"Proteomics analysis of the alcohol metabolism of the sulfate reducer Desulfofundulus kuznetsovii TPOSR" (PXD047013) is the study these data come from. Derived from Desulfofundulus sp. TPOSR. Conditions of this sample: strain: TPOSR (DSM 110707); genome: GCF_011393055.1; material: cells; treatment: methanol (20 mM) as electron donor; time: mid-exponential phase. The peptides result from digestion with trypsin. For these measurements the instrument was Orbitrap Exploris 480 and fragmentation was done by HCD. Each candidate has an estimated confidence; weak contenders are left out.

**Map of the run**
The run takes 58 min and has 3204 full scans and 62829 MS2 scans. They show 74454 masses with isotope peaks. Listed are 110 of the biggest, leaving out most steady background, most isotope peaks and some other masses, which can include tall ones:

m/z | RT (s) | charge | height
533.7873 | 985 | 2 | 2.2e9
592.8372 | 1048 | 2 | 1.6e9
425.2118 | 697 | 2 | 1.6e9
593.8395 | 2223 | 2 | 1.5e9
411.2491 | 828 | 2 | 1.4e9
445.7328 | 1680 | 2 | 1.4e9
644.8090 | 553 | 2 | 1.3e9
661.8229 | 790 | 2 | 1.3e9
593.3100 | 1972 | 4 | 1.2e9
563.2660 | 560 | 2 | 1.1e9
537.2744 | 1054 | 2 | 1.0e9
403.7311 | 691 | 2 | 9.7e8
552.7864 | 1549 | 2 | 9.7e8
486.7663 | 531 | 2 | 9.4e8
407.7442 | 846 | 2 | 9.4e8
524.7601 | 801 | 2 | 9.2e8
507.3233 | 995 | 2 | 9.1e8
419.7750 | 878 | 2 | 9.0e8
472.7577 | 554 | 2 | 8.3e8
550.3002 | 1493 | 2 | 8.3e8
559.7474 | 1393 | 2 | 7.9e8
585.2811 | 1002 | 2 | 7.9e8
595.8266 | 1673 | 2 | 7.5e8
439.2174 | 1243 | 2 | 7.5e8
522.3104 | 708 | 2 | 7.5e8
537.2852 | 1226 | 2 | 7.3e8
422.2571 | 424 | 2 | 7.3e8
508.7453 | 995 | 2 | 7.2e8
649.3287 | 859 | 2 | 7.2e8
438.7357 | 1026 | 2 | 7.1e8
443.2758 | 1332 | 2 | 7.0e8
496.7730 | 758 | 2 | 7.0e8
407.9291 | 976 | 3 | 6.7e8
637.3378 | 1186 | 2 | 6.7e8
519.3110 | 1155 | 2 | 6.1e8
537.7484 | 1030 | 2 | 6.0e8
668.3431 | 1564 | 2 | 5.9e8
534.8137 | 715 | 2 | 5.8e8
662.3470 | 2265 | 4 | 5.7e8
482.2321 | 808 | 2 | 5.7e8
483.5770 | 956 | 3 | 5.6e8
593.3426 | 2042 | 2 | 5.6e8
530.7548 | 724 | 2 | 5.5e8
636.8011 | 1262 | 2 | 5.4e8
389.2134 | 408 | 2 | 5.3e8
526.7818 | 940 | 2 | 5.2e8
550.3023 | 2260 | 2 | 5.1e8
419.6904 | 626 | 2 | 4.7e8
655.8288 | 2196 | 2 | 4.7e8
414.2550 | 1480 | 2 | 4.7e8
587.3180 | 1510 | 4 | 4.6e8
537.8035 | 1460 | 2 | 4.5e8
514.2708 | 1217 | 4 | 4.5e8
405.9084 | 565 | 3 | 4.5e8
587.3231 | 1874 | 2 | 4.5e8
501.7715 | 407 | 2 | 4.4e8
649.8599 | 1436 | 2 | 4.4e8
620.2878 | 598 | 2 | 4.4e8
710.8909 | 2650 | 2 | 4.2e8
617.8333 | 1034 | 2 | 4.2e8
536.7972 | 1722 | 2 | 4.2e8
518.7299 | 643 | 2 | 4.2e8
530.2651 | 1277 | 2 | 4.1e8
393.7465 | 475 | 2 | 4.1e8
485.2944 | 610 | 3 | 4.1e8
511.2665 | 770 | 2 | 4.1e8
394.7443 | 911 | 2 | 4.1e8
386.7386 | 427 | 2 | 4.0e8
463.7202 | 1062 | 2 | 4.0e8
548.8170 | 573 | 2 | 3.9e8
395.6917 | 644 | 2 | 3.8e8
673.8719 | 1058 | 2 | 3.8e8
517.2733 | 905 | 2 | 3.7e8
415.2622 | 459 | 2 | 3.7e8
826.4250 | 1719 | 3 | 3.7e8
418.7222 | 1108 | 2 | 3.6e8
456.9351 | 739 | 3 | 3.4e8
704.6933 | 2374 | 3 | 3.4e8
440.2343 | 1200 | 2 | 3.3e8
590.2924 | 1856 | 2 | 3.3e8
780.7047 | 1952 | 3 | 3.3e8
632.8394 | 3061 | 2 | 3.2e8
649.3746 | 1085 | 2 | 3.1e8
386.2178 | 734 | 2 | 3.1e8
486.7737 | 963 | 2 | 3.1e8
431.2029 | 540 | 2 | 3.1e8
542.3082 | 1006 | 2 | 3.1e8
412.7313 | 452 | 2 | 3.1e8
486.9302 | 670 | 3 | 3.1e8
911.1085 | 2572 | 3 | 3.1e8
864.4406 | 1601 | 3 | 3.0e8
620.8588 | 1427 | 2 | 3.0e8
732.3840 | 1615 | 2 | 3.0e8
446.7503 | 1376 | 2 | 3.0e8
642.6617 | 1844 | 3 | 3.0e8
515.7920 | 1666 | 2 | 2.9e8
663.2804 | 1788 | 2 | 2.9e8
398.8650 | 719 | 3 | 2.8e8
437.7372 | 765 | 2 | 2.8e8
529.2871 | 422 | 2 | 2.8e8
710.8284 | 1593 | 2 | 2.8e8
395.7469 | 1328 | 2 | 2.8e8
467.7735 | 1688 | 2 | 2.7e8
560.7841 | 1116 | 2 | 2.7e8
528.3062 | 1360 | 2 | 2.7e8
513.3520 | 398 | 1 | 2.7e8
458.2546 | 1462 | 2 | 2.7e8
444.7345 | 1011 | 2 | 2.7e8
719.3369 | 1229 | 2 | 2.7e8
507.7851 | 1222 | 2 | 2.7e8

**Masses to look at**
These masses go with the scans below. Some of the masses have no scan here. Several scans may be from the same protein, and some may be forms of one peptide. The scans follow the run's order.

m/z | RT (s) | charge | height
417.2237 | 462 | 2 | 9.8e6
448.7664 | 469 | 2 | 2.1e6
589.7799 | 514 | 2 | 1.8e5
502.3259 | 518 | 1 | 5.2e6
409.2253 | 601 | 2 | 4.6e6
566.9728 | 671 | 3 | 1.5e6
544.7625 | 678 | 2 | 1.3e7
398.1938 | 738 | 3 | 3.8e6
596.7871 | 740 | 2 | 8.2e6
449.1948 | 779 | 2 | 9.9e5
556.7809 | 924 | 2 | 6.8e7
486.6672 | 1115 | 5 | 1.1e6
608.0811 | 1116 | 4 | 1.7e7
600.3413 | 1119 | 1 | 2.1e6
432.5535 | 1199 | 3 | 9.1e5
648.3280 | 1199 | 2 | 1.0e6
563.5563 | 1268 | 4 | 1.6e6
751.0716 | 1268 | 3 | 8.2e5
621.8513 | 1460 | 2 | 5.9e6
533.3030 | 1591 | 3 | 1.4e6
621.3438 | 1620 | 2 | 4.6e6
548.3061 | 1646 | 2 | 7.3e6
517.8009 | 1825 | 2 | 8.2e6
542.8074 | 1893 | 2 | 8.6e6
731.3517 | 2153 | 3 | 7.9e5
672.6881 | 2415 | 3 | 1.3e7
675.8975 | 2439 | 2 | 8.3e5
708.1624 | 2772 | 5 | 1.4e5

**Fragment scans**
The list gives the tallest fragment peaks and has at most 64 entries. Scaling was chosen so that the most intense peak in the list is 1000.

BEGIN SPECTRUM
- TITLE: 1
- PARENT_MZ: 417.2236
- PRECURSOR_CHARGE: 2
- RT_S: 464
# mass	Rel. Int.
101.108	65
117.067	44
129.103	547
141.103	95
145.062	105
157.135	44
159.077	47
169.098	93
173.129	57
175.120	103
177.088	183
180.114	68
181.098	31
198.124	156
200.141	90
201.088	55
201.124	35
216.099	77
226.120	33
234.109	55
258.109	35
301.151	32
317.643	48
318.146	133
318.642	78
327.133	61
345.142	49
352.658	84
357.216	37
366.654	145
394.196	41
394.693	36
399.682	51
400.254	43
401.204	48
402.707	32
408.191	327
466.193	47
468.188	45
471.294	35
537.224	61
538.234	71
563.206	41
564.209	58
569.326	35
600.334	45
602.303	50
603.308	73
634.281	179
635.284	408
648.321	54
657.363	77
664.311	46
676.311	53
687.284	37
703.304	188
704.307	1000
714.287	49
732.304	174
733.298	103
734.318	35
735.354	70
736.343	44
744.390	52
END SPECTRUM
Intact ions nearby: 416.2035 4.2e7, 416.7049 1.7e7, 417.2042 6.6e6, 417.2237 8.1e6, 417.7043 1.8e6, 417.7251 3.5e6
Peptide candidates:
1. AKSLAEGSA (highly likely)
Fragment ions: 177.088 [y2]; 200.141 [b2]; 657.363 [b7]; 216.099 [y3-H2O]; 101.108 [immonium K]; 234.109 [y3]; 744.390 [b8]; 345.142 [y4-H2O]; 159.077 [y2-H2O]; 600.334 [b6]; 400.254 [b4]; 471.294 [b5]

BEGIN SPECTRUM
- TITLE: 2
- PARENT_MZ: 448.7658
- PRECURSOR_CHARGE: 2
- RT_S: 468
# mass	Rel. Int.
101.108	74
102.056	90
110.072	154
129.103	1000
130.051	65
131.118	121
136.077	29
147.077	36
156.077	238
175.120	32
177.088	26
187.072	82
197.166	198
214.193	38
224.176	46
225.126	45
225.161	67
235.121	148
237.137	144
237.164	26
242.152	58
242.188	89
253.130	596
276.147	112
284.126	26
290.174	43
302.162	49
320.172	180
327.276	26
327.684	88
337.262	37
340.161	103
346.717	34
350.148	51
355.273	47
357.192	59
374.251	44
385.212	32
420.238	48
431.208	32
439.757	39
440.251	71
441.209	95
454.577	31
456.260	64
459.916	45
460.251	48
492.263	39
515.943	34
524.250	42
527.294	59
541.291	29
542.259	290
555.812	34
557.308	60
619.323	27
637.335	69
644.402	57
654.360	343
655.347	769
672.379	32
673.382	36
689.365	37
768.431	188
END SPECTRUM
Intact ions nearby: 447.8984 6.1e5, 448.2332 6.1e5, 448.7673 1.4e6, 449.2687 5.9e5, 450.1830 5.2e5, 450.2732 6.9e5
Peptide candidates:
1. KIITTSPH (almost certain)
Fragment ions: 655.347 [y6]; 253.130 [y2]; 542.259 [y5]; 156.077 [y1]; 768.431 [y7]; 110.072 [immonium H]; 235.121 [y2-H2O]; 340.161 [y3]; 441.209 [y4]; 242.188 [b2]; 101.108 [a1]; 440.251 [parent-NH3++]; 637.335 [y6-H2O]; 225.161 [b2-NH3]; 644.402 [b6]; 355.273 [b3]; 224.176 [b2-H2O]; 524.250 [y5-H2O]; 439.757 [parent-H2O++]; 214.193 [a2]; 337.262 [b3-H2O]; 327.276 [a3]

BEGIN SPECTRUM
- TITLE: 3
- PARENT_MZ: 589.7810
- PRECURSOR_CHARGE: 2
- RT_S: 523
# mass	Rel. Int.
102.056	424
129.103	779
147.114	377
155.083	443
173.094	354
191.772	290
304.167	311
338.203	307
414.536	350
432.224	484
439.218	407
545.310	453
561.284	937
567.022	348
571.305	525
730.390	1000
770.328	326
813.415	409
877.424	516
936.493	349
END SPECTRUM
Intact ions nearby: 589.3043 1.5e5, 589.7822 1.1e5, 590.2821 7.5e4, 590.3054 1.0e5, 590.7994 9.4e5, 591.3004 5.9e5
Peptide candidates:
1. ATEM[Oxidation]GQLQER (almost certain)
Fragment ions: 730.390 [y6]; 877.424 [y7]; 432.224 [y3]; 545.310 [y4]; 155.083 [b2-H2O]; 102.056 [immonium E]; 439.218 [y7++]; 173.094 [b2]; 304.167 [y2]

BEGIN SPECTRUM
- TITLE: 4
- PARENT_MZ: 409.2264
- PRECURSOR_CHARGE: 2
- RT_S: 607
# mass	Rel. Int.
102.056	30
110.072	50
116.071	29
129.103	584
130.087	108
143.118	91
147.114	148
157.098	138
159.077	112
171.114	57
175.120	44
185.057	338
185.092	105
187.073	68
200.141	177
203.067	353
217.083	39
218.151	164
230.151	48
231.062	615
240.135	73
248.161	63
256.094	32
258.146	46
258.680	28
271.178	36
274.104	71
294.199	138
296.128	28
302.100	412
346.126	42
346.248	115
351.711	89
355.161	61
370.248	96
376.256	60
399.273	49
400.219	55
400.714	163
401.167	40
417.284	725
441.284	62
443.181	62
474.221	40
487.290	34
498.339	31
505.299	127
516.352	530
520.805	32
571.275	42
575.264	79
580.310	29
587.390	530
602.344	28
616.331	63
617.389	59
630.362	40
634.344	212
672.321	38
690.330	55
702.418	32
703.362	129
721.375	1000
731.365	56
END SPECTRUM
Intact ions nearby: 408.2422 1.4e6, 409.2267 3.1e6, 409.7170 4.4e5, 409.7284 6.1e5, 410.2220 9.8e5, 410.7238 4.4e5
Peptide candidates:
1. DDAVAKAK (almost certain)
Fragment ions: 417.284 [y4]; 231.062 [b2]; 129.103 [y1-H2O]; 516.352 [y5]; 587.390 [y6]; 302.100 [b3]; 203.067 [a2]; 200.141 [y2-H2O]; 218.151 [y2]; 400.714 [parent-NH3++]; 147.114 [y1]; 294.199 [y6++]; 346.248 [y3]; 159.077 [internal-DA-CO]; 130.087 [y1-NH3]; 370.248 [internal-AVAK]; 143.118 [internal-AV-CO]; 351.711 [y7++]; 274.104 [a3]; 187.073 [internal-DA]; 171.114 [internal-AV]; 400.219 [parent-H2O++]; 399.273 [y4-H2O]; 401.167 [b4]; 271.178 [internal-AKA]; 702.418 [y7]; 258.680 [y5++]

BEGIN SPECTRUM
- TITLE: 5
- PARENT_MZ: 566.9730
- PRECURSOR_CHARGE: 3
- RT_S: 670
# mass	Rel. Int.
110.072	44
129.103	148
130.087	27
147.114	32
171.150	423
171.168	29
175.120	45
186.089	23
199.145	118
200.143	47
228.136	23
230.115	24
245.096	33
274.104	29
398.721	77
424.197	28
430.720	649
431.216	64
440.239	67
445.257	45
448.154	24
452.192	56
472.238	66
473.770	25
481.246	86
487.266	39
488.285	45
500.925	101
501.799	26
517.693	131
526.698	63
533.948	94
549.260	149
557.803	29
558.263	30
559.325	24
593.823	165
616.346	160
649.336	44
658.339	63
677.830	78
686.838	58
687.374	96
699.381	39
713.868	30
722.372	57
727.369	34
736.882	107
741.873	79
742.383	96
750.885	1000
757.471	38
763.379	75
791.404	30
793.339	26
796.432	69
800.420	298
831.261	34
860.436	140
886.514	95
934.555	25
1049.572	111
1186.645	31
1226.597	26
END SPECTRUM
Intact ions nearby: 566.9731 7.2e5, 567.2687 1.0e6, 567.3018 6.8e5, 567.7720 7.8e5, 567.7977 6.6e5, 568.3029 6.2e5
Peptide candidates:
1. VVGQEHYEVARGVQK (almost certain)
Fragment ions: 750.885 [y13++]; 171.150 [a2]; 800.420 [y14++]; 593.823 [y10++]; 129.103 [y1-H2O]; 199.145 [b2]; 1049.572 [y9]; 500.925 [y13+++]; 886.514 [y8]; 533.948 [y14+++]; 741.873 [y13-H2O++]; 658.339 [y11++]; 722.372 [y12++]; 452.192 [internal-GQEH]; 649.336 [y11-H2O++]; 110.072 [immonium H]; 757.471 [y7]; 147.114 [y1]; 1186.645 [y10]; 130.087 [y1-NH3]; 228.136 [internal-VQ]; 186.089 [internal-GQ]

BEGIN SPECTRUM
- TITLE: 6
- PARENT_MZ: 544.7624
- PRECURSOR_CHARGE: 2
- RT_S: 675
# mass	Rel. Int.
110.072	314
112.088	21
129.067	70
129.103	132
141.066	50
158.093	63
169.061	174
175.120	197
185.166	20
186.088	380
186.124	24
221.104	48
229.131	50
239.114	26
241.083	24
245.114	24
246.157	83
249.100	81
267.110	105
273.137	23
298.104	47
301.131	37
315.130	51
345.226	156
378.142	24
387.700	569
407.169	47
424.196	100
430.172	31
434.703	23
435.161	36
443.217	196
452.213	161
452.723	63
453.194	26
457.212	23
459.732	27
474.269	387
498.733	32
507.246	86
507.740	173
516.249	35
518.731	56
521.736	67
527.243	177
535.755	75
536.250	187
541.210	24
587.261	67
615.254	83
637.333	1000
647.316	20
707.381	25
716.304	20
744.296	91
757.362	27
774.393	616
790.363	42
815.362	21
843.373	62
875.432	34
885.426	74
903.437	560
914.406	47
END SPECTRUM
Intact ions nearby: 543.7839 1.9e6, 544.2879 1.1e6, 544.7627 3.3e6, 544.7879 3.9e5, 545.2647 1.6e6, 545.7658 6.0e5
Peptide candidates:
1. GQEHYEVAR (almost certain)
Fragment ions: 637.333 [y5]; 774.393 [y6]; 387.700 [y6++]; 903.437 [y7]; 474.269 [y4]; 186.088 [b2]; 110.072 [immonium H]; 175.120 [y1]; 443.217 [y7-H2O++]; 536.250 [parent-NH3++]; 169.061 [b2-NH3]; 507.740 [y8-NH3++]; 345.226 [y3]; 267.110 [internal-EH]; 744.296 [b6]; 507.246 [y8-H2O++]; 615.254 [b5]; 246.157 [y2]; 249.100 [internal-EH-H2O]; 535.755 [parent-H2O++]; 885.426 [y7-H2O]; 587.261 [a5]; 158.093 [a2]; 843.373 [b7]; 315.130 [b3]; 229.131 [y2-NH3]; 914.406 [b8]; 298.104 [b3-NH3]; 301.131 [internal-HY]; 435.161 [b4-NH3]; 516.249 [y8++]; 430.172 [internal-EHY]; 757.362 [y6-NH3]; 239.114 [internal-EH-CO]; 273.137 [internal-HY-CO]; 112.088 [immonium R-NH3]; 716.304 [a6]

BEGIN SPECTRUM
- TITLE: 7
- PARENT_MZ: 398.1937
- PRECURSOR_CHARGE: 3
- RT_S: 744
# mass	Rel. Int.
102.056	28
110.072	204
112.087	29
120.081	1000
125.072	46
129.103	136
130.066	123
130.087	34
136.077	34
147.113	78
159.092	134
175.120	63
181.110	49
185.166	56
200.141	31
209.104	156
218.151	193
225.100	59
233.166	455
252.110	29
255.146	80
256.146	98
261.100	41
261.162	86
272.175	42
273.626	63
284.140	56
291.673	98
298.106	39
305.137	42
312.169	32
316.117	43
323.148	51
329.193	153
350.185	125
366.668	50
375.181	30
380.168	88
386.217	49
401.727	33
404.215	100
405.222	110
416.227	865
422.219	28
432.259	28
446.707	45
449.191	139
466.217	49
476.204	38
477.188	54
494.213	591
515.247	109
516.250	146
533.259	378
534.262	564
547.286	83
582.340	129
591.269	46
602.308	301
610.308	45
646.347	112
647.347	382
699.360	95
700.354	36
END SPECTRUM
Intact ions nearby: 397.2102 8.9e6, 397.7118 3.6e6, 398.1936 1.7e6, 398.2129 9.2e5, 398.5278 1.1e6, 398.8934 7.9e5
Peptide candidates:
1. HANGNPWSGPR (almost certain)
Fragment ions: 416.227 [y4]; 494.213 [b5]; 602.308 [y5]; 110.072 [immonium H]; 209.104 [b2]; 329.193 [y3]; 159.092 [immonium W]; 350.185 [y6++]; 699.360 [y6]; 380.168 [b4]; 255.146 [y2-NH3]; 175.120 [y1]; 477.188 [b5-NH3]; 323.148 [b3]; 181.110 [a2]; 466.217 [a5]; 591.269 [b6]; 305.137 [b3-H2O]; 272.175 [y2]; 476.204 [b5-H2O]; 312.169 [y3-NH3]; 112.087 [immonium R-NH3]

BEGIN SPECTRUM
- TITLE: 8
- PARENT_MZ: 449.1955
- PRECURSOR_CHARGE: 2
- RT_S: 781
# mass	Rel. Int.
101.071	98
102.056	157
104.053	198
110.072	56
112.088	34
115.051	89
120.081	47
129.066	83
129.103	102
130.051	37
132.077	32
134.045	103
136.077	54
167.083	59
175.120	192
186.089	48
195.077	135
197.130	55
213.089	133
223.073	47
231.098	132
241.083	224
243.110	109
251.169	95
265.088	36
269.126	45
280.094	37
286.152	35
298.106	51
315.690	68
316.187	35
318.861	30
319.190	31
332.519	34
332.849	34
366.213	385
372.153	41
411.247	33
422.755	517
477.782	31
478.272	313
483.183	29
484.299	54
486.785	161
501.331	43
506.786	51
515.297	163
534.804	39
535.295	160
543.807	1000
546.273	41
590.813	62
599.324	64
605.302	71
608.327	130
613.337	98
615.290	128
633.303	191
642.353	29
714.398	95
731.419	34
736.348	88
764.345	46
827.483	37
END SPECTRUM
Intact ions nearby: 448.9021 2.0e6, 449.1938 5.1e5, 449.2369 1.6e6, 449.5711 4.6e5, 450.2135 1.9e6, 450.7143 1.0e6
Peptide candidates:
1. ERPYSMD (about even)
Fragment ions: 104.053 [immonium M]; 633.303 [b5]; 102.056 [a1]; 615.290 [b5-H2O]; 134.045 [y1]; 736.348 [a6]; 136.077 [immonium Y]; 764.345 [b6]; 269.126 [b2-NH3]; 546.273 [b4]; 265.088 [y2]; 286.152 [b2]; 112.088 [immonium R-NH3]

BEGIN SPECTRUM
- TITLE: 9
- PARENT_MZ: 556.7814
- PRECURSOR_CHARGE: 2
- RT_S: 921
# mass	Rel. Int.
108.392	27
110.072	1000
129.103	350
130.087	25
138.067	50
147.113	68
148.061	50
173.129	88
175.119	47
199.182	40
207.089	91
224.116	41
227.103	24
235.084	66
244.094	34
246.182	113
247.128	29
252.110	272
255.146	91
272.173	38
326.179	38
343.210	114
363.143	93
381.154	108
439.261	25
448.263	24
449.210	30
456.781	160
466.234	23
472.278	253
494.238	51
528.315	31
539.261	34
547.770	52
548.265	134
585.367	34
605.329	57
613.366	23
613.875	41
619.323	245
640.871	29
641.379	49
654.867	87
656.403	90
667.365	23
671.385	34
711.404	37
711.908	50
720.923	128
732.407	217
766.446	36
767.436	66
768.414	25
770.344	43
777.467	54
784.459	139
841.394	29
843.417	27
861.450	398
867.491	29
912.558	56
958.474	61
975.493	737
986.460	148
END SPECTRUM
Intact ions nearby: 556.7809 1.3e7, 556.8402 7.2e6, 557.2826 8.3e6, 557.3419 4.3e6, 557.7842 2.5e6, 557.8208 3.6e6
Peptide candidates:
1. HNEIFEAPR (almost certain)
Fragment ions: 110.072 [immonium H]; 975.493 [y8]; 861.450 [y7]; 252.110 [b2]; 619.323 [y5]; 732.407 [y6]; 548.265 [parent-NH3++]; 343.210 [y3]; 381.154 [b3]; 363.143 [b3-H2O]; 255.146 [y2-NH3]; 235.084 [b2-NH3]; 958.474 [y8-NH3]; 547.770 [parent-H2O++]; 494.238 [b4]; 175.119 [y1]; 770.344 [b6]; 224.116 [a2]; 272.173 [y2]; 244.094 [internal-NE]; 841.394 [b7]

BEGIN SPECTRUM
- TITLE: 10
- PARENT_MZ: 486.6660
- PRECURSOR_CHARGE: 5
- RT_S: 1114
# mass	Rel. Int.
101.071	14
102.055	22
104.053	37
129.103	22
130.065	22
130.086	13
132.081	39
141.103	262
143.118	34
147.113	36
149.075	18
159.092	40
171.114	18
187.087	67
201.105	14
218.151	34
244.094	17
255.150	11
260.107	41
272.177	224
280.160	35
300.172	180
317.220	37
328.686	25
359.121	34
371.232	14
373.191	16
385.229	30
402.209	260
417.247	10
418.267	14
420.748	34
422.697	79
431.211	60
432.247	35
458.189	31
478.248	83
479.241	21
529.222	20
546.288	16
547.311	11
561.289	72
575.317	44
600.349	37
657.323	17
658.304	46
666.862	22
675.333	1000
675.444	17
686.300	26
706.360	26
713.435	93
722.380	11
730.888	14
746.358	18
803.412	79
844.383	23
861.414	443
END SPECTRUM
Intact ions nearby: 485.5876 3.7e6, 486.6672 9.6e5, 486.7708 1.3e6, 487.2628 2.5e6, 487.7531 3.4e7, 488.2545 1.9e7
Peptide candidates:
1. HRPAPPLAEQSTRAEQLETGLK (highly likely)
Fragment ions: 317.220 [y3]; 147.113 [y1]; 280.160 [b5++]; 420.748 [b8++]; 385.229 [b7++]; 328.686 [b6++]; 666.862 [y12++]; 129.103 [y1-H2O]; 102.055 [immonium E]; 418.267 [y4]; 730.888 [y13++]; 101.071 [immonium Q]; 130.086 [y1-NH3]; 547.311 [y5]; 722.380 [y13-NH3++]

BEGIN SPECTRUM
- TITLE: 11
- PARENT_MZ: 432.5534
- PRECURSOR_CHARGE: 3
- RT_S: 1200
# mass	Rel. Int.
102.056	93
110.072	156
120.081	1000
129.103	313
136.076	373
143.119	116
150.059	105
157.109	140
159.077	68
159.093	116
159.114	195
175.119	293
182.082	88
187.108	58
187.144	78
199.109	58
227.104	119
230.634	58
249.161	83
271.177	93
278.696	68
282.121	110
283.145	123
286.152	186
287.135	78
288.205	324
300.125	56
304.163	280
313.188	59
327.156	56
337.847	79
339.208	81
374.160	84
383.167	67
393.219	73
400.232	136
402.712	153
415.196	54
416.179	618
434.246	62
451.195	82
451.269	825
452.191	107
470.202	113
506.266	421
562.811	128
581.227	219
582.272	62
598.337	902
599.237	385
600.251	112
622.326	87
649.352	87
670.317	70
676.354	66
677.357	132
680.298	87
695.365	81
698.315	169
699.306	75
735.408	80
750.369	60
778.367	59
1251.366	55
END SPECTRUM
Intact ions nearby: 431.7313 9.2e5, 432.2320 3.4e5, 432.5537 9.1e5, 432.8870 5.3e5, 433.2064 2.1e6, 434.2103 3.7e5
Peptide candidates:
1. SGHTSEVFYIR (almost certain)
Fragment ions: 120.081 [immonium F]; 598.337 [y4]; 451.269 [y3]; 599.237 [b6]; 136.076 [immonium Y]; 288.205 [y2]; 175.119 [y1]; 581.227 [b6-H2O]; 698.315 [b7]; 110.072 [immonium H]; 157.109 [y1-H2O]; 470.202 [b5]; 282.121 [b3]; 452.191 [b5-H2O]; 271.177 [y2-NH3]; 102.056 [immonium E]; 680.298 [b7-H2O]; 670.317 [a7]; 383.167 [b4]; 434.246 [y3-NH3]; 300.125 [b6++]

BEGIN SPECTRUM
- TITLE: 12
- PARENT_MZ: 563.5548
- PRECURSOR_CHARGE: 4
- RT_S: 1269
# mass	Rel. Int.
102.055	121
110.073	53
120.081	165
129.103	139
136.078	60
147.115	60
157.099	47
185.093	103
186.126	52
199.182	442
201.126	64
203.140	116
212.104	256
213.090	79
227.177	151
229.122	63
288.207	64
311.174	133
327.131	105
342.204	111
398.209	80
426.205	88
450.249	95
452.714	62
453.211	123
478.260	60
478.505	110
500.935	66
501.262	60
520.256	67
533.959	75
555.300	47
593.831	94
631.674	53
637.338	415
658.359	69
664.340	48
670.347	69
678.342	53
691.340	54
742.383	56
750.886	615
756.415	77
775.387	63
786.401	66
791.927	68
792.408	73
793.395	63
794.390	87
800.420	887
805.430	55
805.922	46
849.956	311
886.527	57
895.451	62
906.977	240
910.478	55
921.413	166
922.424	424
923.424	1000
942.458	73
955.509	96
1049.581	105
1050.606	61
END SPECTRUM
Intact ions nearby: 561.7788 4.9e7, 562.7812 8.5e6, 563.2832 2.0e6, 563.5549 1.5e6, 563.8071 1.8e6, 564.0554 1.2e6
Against scan 5, the neutral mass is about 552.29 Da heavier. The peaks in common include scan 5's y1, y9, y13++ and y14++.
Peptide candidates:
1. ILDPNVVGQEHYEVARGVQK (almost certain)
Fragment ions: 800.420 [y14++]; 750.886 [y13++]; 199.182 [a2]; 637.338 [y17+++]; 849.956 [y15++]; 212.104 [internal-PN]; 906.977 [y16++]; 227.177 [b2]; 129.103 [y1-H2O]; 311.174 [internal-PNV]; 102.055 [immonium E]; 342.204 [b3]; 1049.581 [y9]; 327.131 [internal-DPN]; 185.093 [internal-DP-CO]; 955.509 [y17++]; 213.090 [internal-DP]; 201.126 [internal-LD-CO]; 229.122 [internal-LD]; 136.078 [immonium Y]; 147.115 [y1]; 110.073 [immonium H]; 157.099 [internal-VG]

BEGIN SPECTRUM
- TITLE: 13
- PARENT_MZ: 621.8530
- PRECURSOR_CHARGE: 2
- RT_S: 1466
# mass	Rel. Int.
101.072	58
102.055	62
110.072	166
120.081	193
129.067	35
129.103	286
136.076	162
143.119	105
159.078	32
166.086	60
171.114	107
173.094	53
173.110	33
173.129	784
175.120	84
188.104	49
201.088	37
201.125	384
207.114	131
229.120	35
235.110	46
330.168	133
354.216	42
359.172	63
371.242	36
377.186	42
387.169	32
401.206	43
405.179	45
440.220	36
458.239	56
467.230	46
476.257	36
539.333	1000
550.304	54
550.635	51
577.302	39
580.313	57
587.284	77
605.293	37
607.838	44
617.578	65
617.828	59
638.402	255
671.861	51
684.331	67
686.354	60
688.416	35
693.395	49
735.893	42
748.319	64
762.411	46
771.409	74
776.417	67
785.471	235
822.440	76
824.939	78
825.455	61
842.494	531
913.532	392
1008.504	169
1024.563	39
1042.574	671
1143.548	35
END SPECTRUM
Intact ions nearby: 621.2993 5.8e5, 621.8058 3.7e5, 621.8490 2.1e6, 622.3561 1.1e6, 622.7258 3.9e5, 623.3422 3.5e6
Peptide candidates:
1. TVEAGFVPAPVR (highly likely)
Fragment ions: 539.333 [y5]; 173.129 [a2]; 1042.574 [y10]; 842.494 [y8]; 913.532 [y9]; 201.125 [b2]; 638.402 [y6]; 785.471 [y7]; 120.081 [immonium F]; 330.168 [b3]; 175.120 [y1]; 587.284 [b6-H2O]; 102.055 [immonium E]; 686.354 [b7-H2O]; 101.072 [internal-AG-CO]; 173.094 [internal-EA-CO]; 405.179 [internal-EAGF]; 401.206 [b4]; 354.216 [y3-NH3]; 1024.563 [y10-H2O]; 577.302 [a6]; 201.088 [internal-EA]; 605.293 [b6]; 440.220 [b5-H2O]; 371.242 [y3]; 129.067 [internal-AG]; 229.120 [internal-VE]

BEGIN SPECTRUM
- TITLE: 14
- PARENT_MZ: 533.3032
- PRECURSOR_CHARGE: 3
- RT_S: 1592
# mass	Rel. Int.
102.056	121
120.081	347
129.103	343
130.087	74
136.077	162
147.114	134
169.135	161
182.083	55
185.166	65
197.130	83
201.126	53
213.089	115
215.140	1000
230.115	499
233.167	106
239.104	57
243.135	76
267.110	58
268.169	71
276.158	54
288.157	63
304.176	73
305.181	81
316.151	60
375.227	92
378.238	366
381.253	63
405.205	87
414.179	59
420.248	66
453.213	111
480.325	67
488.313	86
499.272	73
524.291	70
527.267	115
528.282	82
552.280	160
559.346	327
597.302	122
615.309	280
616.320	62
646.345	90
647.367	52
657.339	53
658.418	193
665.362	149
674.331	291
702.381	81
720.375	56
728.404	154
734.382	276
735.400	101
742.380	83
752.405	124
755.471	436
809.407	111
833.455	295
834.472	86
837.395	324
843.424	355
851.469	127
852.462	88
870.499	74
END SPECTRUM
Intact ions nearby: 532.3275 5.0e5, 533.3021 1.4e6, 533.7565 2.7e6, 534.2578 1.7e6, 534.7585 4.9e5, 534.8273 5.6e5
Peptide candidates:
1. KVNGESLDPVALVEK (almost certain)
Fragment ions: 755.471 [y7]; 378.238 [y7++]; 843.424 [b8]; 129.103 [y1-H2O]; 559.346 [y5]; 615.309 [b6]; 658.418 [y6]; 728.404 [b7]; 147.114 [y1]; 597.302 [b6-H2O]; 102.056 [immonium E]; 735.400 [y14++]; 375.227 [y3]; 488.313 [y4]; 528.282 [b5]; 130.087 [y1-NH3]; 870.499 [y8]; 268.169 [internal-PVA]; 480.325 [internal-PVALV]; 381.253 [internal-PVAL]; 316.151 [internal-SLD]; 276.158 [y2]

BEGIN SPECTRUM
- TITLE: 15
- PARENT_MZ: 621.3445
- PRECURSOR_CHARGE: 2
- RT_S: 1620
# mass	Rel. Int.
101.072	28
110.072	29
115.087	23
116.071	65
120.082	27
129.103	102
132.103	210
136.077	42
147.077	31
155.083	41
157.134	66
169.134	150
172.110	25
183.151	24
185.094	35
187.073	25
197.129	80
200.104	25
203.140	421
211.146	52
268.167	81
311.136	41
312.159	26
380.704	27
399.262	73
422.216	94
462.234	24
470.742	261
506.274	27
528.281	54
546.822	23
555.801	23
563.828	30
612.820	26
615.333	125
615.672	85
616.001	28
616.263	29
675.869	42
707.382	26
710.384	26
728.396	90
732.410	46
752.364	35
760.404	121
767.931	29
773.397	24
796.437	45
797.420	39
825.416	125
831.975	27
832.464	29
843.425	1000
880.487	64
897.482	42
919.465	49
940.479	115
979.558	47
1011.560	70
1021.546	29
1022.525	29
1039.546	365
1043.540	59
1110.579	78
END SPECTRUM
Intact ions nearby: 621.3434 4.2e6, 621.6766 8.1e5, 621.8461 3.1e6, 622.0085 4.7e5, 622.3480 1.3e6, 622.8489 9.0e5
Against scan 14, this peptide measures about 356.21 Da lighter. Recurring here: scan 14's b5, b7 and b8. Shifted by that mass: scan 14's y4 to 132.103 (y1 here), y7 to 399.262 (y4 here).
Peptide candidates:
1. KVNGESLDPVAL (almost certain)
Fragment ions: 843.425 [b8]; 203.140 [y2]; 1039.546 [b10]; 470.742 [b9++]; 132.103 [y1]; 169.134 [internal-PV-CO]; 825.416 [b8-H2O]; 940.479 [b9]; 422.216 [b8++]; 728.396 [b7]; 268.167 [internal-PVA]; 197.129 [internal-PV]; 1110.579 [b11]; 399.262 [y4]; 528.281 [b5]; 211.146 [b2-NH3]; 1022.525 [b10-NH3]; 710.384 [b7-H2O]; 312.159 [internal-DPV]; 187.073 [internal-GE]; 462.234 [b9-NH3++]; 555.801 [b11++]

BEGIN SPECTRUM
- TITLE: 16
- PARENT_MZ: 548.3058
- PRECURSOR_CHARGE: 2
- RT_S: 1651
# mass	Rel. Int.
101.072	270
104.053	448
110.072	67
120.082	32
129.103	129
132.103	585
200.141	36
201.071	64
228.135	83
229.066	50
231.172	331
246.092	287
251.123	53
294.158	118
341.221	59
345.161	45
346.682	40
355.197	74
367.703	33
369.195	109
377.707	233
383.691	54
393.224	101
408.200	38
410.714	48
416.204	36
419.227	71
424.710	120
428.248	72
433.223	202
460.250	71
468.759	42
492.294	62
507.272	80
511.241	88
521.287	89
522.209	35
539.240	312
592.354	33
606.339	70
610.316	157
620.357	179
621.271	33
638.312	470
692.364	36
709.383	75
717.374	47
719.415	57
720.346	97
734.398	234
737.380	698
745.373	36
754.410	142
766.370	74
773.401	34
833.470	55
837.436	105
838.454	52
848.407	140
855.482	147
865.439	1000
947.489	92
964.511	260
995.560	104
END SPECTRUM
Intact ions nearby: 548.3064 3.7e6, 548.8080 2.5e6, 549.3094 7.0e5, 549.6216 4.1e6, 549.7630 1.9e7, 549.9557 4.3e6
Peptide candidates:
1. MNVGHVVQVI (almost certain)
Fragment ions: 865.439 [b8]; 737.380 [b7]; 132.103 [y1]; 638.312 [b6]; 104.053 [immonium M]; 231.172 [y2]; 539.240 [b5]; 246.092 [b2]; 101.072 [immonium Q]; 964.511 [b9]; 433.223 [b8++]; 610.316 [a6]; 848.407 [b8-NH3]; 424.710 [b8-NH3++]; 294.158 [internal-VGH]; 369.195 [b7++]; 393.224 [internal-VGHV]; 947.489 [b9-NH3]; 228.135 [internal-VQ]; 709.383 [a7]; 110.072 [immonium H]; 341.221 [y3-H2O]; 229.066 [b2-NH3]; 345.161 [b3]; 408.200 [internal-NVGH]; 200.141 [internal-VQ-CO]

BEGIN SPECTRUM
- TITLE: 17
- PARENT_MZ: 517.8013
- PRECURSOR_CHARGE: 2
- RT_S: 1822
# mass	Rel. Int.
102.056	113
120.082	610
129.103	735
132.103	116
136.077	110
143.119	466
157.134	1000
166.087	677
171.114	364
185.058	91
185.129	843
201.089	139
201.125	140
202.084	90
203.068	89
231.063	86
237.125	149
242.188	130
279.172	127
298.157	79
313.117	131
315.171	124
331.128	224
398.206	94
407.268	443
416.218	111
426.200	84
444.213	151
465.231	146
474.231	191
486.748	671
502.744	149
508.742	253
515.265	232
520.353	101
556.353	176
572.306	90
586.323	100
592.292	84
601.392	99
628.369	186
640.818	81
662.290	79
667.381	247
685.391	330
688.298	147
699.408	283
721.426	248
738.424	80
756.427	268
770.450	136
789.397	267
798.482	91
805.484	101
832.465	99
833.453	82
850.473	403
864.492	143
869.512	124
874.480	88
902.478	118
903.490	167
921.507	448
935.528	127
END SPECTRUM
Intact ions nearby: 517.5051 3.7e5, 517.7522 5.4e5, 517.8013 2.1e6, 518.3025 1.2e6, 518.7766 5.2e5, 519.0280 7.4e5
Peptide candidates:
1. LAESNIKLF (almost certain)
Fragment ions: 157.134 [a2]; 185.129 [b2]; 166.087 [y1]; 120.082 [immonium F]; 921.507 [y8]; 407.268 [y3]; 850.473 [y7]; 756.427 [b7]; 721.426 [y6]; 331.128 [internal-ESN]; 903.490 [y8-H2O]; 444.213 [internal-ESNI]; 201.089 [internal-AE]; 313.117 [internal-ESN-H2O]; 242.188 [internal-IK]; 279.172 [y2]; 869.512 [b8]; 102.056 [immonium E]; 520.353 [y4]; 832.465 [y7-H2O]; 202.084 [internal-SN]; 833.453 [y7-NH3]; 738.424 [b7-H2O]

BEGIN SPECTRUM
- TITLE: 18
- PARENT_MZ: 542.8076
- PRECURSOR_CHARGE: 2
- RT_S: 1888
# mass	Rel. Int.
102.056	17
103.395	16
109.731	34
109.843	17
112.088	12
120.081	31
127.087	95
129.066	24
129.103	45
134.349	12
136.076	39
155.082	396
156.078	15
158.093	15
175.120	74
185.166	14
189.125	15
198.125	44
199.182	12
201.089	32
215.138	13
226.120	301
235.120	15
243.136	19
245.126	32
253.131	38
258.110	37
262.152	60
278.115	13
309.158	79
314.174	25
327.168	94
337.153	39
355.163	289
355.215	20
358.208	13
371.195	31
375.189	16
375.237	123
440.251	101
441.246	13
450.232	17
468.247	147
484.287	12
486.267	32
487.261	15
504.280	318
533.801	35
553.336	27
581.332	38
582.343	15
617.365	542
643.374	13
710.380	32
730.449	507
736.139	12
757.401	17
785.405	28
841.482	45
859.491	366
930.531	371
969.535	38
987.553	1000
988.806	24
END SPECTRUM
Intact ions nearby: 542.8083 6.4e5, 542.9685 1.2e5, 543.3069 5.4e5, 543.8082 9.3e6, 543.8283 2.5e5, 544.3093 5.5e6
Peptide candidates:
1. PGAELIELSR (almost certain)
Fragment ions: 987.553 [y9]; 617.365 [y5]; 730.449 [y6]; 155.082 [b2]; 930.531 [y8]; 859.491 [y7]; 504.280 [y4]; 226.120 [b3]; 355.163 [b4]; 468.247 [b5]; 375.237 [y3]; 440.251 [a5]; 127.087 [a2]; 327.168 [a4]; 175.120 [y1]; 262.152 [y2]; 841.482 [y7-H2O]; 198.125 [a3]; 337.153 [b4-H2O]; 969.535 [y9-H2O]; 581.332 [b6]; 258.110 [internal-GAE]; 533.801 [parent-H2O++]; 710.380 [b7]; 245.126 [y2-NH3]; 486.267 [y4-H2O]; 201.089 [internal-AE]; 371.195 [internal-GAEL]; 553.336 [a6]; 314.174 [internal-AEL]; 129.066 [internal-GA]; 243.136 [internal-EL]; 450.232 [b5-H2O]; 102.056 [immonium E]; 158.093 [y1-NH3]; 215.138 [internal-EL-CO]; 358.208 [y3-NH3]; 112.088 [immonium R-NH3]

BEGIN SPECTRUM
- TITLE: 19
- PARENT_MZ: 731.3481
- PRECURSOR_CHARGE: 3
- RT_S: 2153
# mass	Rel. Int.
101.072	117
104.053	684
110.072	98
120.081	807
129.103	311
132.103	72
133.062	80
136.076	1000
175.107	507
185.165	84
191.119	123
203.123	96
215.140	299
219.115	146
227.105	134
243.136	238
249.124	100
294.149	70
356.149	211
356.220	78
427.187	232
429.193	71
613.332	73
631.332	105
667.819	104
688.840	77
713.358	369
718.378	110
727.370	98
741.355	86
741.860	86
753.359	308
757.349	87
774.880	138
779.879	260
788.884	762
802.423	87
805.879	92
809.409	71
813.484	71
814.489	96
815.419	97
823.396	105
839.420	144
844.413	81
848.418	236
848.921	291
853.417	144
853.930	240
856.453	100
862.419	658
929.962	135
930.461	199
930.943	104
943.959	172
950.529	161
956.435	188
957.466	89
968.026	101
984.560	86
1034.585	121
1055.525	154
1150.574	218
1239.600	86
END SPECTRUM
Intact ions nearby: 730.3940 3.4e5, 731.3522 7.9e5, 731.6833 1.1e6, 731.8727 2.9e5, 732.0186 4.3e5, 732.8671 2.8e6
Peptide candidates:
1. EILEGKHDDLPEEAFYMVG (almost certain)
Fragment ions: 136.076 [immonium Y]; 120.081 [immonium F]; 788.884 [b14++]; 104.053 [immonium M]; 862.419 [b15++]; 175.107 [y2]; 753.359 [b13++]; 215.140 [a2]; 779.879 [b14-H2O++]; 243.136 [b2]; 427.187 [internal-PEEA]; 1150.574 [b10]; 356.149 [internal-PEE]; 943.959 [b16++]; 219.115 [internal-AF]; 853.417 [b15-H2O++]; 227.105 [internal-PE]; 191.119 [internal-AF-CO]; 110.072 [immonium H]; 356.220 [b3]; 688.840 [b12++]

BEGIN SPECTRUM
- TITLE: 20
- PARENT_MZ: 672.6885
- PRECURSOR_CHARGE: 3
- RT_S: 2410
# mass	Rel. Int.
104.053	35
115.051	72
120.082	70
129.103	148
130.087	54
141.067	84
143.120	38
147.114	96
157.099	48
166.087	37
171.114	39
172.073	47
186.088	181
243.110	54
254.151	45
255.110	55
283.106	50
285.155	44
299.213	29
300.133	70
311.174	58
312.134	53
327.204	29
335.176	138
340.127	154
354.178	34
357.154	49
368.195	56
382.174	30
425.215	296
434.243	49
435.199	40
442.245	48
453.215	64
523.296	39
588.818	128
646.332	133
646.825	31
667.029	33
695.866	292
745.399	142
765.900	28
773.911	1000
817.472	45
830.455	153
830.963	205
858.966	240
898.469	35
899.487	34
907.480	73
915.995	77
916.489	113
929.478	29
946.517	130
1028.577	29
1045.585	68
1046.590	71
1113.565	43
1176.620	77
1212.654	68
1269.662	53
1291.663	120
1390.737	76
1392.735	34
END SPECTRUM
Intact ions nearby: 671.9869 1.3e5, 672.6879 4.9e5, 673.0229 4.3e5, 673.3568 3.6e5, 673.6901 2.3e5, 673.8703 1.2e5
Peptide candidates:
1. GGANGIGVVDMVENRLVGMK (almost certain)
Fragment ions: 773.911 [y14++]; 695.866 [y12++]; 858.966 [y16++]; 830.963 [y15++ isotope]; 186.088 [b3]; 340.127 [b5-NH3]; 830.455 [y15++]; 129.103 [y1-H2O]; 745.399 [y13++]; 335.176 [y3]; 646.332 [y11++]; 946.517 [y8]; 588.818 [y10++]; 1291.663 [y11]; 916.489 [y17++ isotope]; 147.114 [y1]; 915.995 [y17++]; 1176.620 [y10]; 1390.737 [y12]; 907.480 [y17-NH3++]; 115.051 [b2]; 1046.590 [y9 isotope]; 300.133 [b4]; 1045.585 [y9]; 453.215 [b6-NH3]; 130.087 [y1-NH3]; 243.110 [internal-GAN]; 283.106 [b4-NH3]; 357.154 [b5]; 434.243 [y4]; 157.099 [internal-GV]; 172.073 [internal-NG]; 817.472 [y7]; 285.155 [internal-NGI]; 171.114 [internal-GI]; 523.296 [y9++]; 143.120 [internal-GI-CO]; 104.053 [immonium M]; 1028.577 [y9-NH3]; 929.478 [y8-NH3]; 327.204 [internal-GIGV]

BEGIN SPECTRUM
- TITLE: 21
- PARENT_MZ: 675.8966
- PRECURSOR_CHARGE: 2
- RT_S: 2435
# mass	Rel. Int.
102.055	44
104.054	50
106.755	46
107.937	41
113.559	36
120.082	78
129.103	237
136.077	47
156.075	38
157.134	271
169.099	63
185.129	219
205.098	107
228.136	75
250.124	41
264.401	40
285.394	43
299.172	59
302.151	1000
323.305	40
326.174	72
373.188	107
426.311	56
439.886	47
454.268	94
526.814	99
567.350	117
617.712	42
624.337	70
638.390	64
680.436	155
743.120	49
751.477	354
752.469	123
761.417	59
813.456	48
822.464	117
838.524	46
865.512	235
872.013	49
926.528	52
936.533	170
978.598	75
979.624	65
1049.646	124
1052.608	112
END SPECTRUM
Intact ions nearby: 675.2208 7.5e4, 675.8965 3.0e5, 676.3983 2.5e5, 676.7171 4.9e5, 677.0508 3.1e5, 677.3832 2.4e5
Peptide candidates:
1. ALNPDLKIIAPW (almost certain)
Fragment ions: 302.151 [y2]; 157.134 [a2]; 865.512 [b8]; 185.129 [b2]; 680.436 [internal-PDLKII]; 1049.646 [b10]; 567.350 [internal-PDLKI]; 1052.608 [y9]; 205.098 [y1]; 373.188 [y3]; 526.814 [y9++]; 454.268 [internal-PDLK]; 228.136 [internal-LN]; 978.598 [b9]; 326.174 [internal-PDL]; 624.337 [b6]; 169.099 [internal-AP]; 299.172 [b3]; 426.311 [internal-KIIA]

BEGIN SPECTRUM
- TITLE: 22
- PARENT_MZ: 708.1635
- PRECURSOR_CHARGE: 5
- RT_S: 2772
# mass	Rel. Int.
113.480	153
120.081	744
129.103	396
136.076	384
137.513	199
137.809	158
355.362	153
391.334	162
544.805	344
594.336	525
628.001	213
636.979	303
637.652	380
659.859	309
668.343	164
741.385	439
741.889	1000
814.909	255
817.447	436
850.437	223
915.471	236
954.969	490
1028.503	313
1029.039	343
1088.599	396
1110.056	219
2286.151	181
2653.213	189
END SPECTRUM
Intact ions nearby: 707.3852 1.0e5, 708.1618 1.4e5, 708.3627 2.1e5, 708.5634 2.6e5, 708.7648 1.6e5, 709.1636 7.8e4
Peptide candidates:
1. GFKEILEGKHDDLPEEAFYMVGTIDDAVAKAK (highly likely)
Fragment ions: 741.889 [b13++]; 120.081 [immonium F]; 594.336 [y12++]; 954.969 [b17++]; 741.385 [y14++]; 817.447 [b7]; 1088.599 [y11]; 129.103 [y1-H2O]; 136.076 [immonium Y]; 544.805 [y11++]; 1028.503 [b18++]; 659.859 [y13++]; 636.979 [b17+++]; 814.909 [y15++]; 850.437 [y16++]; 1110.056 [b19++]

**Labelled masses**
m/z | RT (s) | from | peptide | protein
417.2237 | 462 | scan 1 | AKSLAEGSA | atpD
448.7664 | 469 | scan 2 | KIITTSPH | Fe-S oxidoreductase (A0A1M6L5A7)
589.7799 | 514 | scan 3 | ATEM[Oxidation]GQLQER | atpD
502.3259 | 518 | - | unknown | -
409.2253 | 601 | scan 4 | DDAVAKAK | atpD
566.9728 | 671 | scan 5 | VVGQEHYEVARGVQK | atpD
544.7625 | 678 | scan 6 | GQEHYEVAR | atpD
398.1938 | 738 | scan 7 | HANGNPWSGPR | Fe-S oxidoreductase (A0A1M6L5A7)
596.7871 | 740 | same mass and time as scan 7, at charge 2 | HANGNPWSGPR | Fe-S oxidoreductase (A0A1M6L5A7)
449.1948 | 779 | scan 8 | ERPYSMD (only a guess) | argG, if the peptide is right
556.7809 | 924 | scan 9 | HNEIFEAPR | Fe-S oxidoreductase (A0A1M6L5A7)
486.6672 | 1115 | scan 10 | HRPAPPLAEQSTRAEQLETGLK | atpD
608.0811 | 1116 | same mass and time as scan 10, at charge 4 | HRPAPPLAEQSTRAEQLETGLK | atpD
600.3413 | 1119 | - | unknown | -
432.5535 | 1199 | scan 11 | SGHTSEVFYIR | Fe-S oxidoreductase (A0A1M6L5A7)
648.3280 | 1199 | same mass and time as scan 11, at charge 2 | SGHTSEVFYIR | Fe-S oxidoreductase (A0A1M6L5A7)
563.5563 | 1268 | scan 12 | ILDPNVVGQEHYEVARGVQK | atpD
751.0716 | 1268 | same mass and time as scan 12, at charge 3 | ILDPNVVGQEHYEVARGVQK | atpD
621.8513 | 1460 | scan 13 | TVEAGFVPAPVR | Fe-S oxidoreductase (A0A1M6L5A7)
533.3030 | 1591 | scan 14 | KVNGESLDPVALVEK | argG
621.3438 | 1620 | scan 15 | KVNGESLDPVAL | argG
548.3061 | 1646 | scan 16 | MNVGHVVQVI | atpD
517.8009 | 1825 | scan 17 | LAESNIKLF | Fe-S oxidoreductase (A0A1M6L5A7)
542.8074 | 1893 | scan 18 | PGAELIELSR | Fe-S oxidoreductase (A0A1M6L5A7)
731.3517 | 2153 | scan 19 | EILEGKHDDLPEEAFYMVG | atpD
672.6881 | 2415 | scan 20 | GGANGIGVVDMVENRLVGMK | argG
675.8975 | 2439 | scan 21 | ALNPDLKIIAPW | argG
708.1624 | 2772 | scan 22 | GFKEILEGKHDDLPEEAFYMVGTIDDAVAKAK | atpD

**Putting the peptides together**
- Scans 1, 3, 4, 5, 6, 10, 12, 16, 19 and 22: 10 peptides of ATP synthase subunit beta (atpD, A0A1M6HP77, Desulfofundulus thermosubterraneus). These scans cover residues 1-10, 112-133, 275-284, 346-365 and 429-467 of its 467 residues.
- Scans 2, 7, 9, 11, 13, 17 and 18: 7 peptides of Fe-S oxidoreductase (SAMN02745219_03061, A0A1M6L5A7, Desulfofundulus thermosubterraneus). These scans cover residues 42-52, 101-112, 119-129, 208-216, 223-230, 285-293 and 300-309 of its 391 residues.
- Scans 14, 15, 20 and 21: 4 peptides of Argininosuccinate synthase (argG, A0A1M6J1U4, Desulfofundulus thermosubterraneus). These scans cover residues 132-143, 228-242 and 247-266 of its 403 residues. Scan 8 may belong here too.